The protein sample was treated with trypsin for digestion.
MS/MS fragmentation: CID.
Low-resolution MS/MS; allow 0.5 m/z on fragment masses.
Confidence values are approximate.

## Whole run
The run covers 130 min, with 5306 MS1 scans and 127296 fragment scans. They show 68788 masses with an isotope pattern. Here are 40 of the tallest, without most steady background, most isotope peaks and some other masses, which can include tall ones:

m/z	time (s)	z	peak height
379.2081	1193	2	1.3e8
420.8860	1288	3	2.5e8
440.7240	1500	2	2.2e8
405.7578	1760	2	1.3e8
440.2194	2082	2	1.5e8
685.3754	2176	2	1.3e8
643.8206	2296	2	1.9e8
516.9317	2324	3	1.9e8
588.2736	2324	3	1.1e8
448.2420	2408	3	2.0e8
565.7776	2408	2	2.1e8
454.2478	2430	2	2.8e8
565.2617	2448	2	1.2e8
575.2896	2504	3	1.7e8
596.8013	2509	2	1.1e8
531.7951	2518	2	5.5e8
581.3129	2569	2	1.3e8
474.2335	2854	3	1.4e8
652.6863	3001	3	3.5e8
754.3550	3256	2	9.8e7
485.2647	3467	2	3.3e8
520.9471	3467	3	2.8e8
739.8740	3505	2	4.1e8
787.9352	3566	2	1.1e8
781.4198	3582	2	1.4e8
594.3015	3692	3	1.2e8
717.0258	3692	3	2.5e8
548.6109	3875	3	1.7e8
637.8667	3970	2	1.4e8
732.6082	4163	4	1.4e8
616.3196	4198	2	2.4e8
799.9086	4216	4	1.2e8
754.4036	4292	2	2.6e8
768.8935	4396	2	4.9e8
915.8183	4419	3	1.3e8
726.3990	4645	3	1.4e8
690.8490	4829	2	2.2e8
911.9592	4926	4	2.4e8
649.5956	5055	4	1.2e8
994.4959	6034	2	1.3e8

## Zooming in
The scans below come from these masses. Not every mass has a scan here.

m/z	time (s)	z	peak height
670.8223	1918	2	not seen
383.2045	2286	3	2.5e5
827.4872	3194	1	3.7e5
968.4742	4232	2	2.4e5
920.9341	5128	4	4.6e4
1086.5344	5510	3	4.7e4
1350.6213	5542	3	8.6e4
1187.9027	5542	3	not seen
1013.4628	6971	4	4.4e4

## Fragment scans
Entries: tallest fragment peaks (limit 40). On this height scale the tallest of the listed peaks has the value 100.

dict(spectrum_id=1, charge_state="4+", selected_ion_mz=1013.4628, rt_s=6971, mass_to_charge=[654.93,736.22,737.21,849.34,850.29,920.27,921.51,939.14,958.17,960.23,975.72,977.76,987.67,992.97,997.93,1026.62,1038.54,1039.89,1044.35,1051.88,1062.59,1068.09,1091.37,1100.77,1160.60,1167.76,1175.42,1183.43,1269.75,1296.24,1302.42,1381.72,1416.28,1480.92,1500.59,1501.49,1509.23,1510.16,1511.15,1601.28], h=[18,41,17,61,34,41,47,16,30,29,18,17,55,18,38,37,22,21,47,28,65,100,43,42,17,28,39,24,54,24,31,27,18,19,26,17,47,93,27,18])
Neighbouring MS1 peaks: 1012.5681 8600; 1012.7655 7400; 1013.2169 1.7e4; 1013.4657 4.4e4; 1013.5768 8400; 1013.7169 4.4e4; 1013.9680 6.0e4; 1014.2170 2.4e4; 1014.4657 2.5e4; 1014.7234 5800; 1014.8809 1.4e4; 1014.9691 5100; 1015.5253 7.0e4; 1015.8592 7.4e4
Explained peaks:
b8: 849.34
y8: 921.51
b9-NH3: 960.23
y20(2+): 1026.62
b19(2+): 1044.35
y30(3+): 1068.09
y10: 1091.37
b11: 1175.42
b26(2+): 1416.28
b28(2+): 1480.92
b29-NH3(2+) or b29-H2O(2+): 1500.59
b29(2+): 1509.23
b31(2+): 1601.28
ID: GILGYTEDQVVSC(cam)DFNSNSHSSTFDAGAGIALNDN(deam)FVK - 0.35; GILGYTEDQVVSC(cam)DFNSNSHSSTFDAGAGIALN(deam)DNFVK - 0.35
The site of the modification is ambiguous.

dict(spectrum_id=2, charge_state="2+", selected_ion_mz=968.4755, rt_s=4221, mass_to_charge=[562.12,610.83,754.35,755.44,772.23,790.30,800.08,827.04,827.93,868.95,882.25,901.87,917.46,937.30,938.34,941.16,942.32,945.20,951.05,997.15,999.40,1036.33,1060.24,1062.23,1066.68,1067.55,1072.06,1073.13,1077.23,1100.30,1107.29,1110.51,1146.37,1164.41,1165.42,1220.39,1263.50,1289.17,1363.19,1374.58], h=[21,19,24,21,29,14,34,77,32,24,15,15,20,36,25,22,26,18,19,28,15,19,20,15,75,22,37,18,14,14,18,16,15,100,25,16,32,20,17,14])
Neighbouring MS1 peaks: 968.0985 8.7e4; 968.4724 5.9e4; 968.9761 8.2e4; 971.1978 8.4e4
Explained peaks:
y5: 562.12
b9-H2O or y15(2+): 754.35
b9: 772.23
y7: 790.30
b11-H2O: 882.25
y8: 937.30
y8 iso1: 938.34
b12: 999.40
y9: 1036.33
y10: 1107.29
b13: 1146.37
y11: 1164.41
y11 iso1: 1165.42
y12: 1263.50
b15: 1374.58
ID: TGGVDTAAVGAVFDISNADR - 0.90

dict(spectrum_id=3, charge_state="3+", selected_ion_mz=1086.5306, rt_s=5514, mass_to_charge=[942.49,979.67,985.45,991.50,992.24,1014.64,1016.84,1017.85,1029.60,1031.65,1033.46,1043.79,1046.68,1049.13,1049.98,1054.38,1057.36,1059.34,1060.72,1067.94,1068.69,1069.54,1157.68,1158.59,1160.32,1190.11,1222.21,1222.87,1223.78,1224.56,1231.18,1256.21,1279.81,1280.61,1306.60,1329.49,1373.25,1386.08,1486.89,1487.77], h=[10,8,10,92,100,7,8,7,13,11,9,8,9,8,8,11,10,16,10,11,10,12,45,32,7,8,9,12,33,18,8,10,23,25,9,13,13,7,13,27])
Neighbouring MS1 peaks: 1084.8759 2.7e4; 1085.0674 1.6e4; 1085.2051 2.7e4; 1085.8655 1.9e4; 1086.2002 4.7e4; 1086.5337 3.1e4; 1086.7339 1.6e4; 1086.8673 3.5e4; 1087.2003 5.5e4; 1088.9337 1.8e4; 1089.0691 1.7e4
Explained peaks:
b9 or b19(2+): 942.49
y27(3+): 991.50
y21(2+): 1157.68
y23(2+) or b13-H2O: 1279.81
y24(2+): 1329.49
y27(2+): 1486.89
ID: LGIPMSVLMGANIASEVAEEKFC(cam)ETTIGC(cam)K with an M+2 precursor - 0.55

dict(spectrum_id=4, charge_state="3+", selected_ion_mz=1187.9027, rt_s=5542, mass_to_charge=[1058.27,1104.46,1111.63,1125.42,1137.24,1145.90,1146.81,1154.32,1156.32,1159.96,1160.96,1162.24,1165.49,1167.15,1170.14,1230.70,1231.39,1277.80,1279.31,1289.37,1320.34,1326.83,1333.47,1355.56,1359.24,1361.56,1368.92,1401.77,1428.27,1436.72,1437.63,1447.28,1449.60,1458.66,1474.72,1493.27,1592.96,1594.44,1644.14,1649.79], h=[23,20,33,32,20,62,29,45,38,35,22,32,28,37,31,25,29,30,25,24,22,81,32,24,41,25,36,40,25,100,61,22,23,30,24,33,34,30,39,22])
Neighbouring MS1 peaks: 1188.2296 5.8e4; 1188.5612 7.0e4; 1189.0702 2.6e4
Explained peaks:
b18(2+): 1104.46
y29(3+): 1154.32
b19(2+): 1156.32
b21(2+): 1277.80
y24(2+): 1436.72
b24(2+): 1458.66
y25(2+): 1493.27
y27(2+): 1592.96
b27(2+): 1594.44
b28(2+): 1644.14
ID: TYLQALPYFDRLDYVSMMCNEQAYSIAVEK - 0.35; TYLQALPYFDRLDYVSMMCNEQAYSLAVEK - 0.20
I/L variants: identical fragment masses.

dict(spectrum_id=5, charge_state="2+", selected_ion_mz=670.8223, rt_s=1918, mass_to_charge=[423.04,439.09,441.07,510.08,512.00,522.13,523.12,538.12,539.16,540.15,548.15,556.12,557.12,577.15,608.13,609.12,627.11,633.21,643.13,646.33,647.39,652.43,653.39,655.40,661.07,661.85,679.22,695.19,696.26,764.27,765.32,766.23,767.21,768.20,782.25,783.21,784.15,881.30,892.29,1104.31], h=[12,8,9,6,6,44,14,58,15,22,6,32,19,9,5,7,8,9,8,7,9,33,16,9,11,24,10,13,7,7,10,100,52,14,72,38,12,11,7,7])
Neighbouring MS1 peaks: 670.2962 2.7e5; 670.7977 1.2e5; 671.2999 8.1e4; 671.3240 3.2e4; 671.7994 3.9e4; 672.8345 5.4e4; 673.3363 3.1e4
Explained peaks:
b5: 577.15
y6: 633.21
p-H2O(2+): 661.85
y7: 764.27
b7: 765.32
y8: 892.29
ID: (pyro)-QHSLQMGSSVQR - 0.90

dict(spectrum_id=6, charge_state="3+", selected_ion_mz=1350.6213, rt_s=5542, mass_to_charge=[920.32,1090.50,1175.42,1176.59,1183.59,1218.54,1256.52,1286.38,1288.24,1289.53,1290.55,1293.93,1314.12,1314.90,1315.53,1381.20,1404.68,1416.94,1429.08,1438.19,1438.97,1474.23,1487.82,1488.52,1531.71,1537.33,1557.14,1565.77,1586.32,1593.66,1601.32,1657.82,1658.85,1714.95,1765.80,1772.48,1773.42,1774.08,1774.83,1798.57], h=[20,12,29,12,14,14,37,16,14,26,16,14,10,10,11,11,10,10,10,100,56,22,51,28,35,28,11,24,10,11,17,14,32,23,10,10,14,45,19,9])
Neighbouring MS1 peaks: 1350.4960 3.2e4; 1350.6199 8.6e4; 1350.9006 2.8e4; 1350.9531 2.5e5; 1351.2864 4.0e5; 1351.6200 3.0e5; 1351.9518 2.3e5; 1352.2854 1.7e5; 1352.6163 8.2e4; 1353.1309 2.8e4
Explained peaks:
y8: 920.32
y10: 1090.50
b11: 1175.42
b11 iso1: 1176.59
y23(2+): 1183.59
y12: 1218.54
y13: 1289.53
y13 iso1: 1290.55
y36(3+): 1293.93
b25(2+): 1381.20
y14: 1404.68
b26(2+): 1416.94
y27-H2O(2+): 1429.08
y27(2+): 1438.19
y28(2+): 1487.82
y29(2+): 1537.33
b30(2+): 1565.77
y30(2+) or b31(2+): 1601.32
b32(2+): 1657.82
y31(2+): 1658.85
b34(2+): 1772.48
y33(2+): 1774.08
b16: 1798.57
ID: GILGYTEDQVVSC(cam)DFNSNSHSSTFDAGAGIALNDNFVK - 0.90

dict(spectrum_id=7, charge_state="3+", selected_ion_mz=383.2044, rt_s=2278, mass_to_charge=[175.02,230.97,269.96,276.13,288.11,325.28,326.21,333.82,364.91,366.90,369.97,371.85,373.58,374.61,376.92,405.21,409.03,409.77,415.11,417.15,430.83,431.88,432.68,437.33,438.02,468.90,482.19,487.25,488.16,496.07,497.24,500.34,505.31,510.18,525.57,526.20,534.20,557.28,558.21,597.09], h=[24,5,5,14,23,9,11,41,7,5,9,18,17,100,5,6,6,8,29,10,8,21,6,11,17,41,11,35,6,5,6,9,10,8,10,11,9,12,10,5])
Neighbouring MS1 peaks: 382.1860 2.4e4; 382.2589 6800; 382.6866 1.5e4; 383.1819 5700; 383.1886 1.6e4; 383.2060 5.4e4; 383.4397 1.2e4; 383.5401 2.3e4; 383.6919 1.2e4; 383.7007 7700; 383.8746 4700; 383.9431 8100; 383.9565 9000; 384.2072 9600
Explained peaks:
b8-H2O(2+): 371.85
y7(2+): 373.58
y8(2+): 409.03
b9(2+) or y9(2+): 437.33
ID: HHGAQSAALQK - 0.60

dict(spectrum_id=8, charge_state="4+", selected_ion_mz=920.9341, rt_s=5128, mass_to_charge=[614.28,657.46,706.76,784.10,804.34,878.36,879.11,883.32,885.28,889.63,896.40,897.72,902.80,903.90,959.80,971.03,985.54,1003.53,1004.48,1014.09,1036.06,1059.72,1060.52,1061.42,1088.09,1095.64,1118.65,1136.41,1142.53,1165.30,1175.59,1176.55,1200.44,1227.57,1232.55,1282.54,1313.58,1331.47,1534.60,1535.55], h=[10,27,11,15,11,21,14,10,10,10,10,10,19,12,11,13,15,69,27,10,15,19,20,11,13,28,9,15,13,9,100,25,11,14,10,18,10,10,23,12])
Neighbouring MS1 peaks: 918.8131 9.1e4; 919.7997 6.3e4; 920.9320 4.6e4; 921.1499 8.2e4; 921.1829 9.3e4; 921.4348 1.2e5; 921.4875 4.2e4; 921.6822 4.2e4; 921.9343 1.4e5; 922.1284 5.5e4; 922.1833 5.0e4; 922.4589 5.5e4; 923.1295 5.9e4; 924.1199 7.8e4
Explained peaks:
b8: 804.34
y17(2+): 1003.53
y29(3+): 1088.09
y19(2+): 1095.64
y30(3+): 1142.53
y20(2+): 1175.59
y21(2+): 1232.55
y22(2+): 1282.54
b13-H2O: 1313.58
ID: AGQYDGLVELATIC(cam)ALC(cam)NDSSLDFNETKGVYEK - 0.90

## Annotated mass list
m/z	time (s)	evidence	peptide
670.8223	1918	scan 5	(pyro)-QHSLQMGSSVQR
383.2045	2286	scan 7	HHGAQSAALQK (uncertain)
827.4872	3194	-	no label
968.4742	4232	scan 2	TGGVDTAAVGAVFDISNADR
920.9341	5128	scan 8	AGQYDGLVELATIC(cam)ALC(cam)NDSSLDFNETKGVYEK
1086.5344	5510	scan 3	LGIPMSVLMGANIASEVAEEKFC(cam)ETTIGC(cam)K with an M+2 precursor (uncertain)
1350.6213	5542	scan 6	GILGYTEDQVVSC(cam)DFNSNSHSSTFDAGAGIALNDNFVK
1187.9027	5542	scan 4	TYLQALPYFDRLDYVSMMCNEQAYSIAVEK (only a guess)
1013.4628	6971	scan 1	GILGYTEDQVVSC(cam)DFNSNSHSSTFDAGAGIALNDN(deam)FVK (only a guess)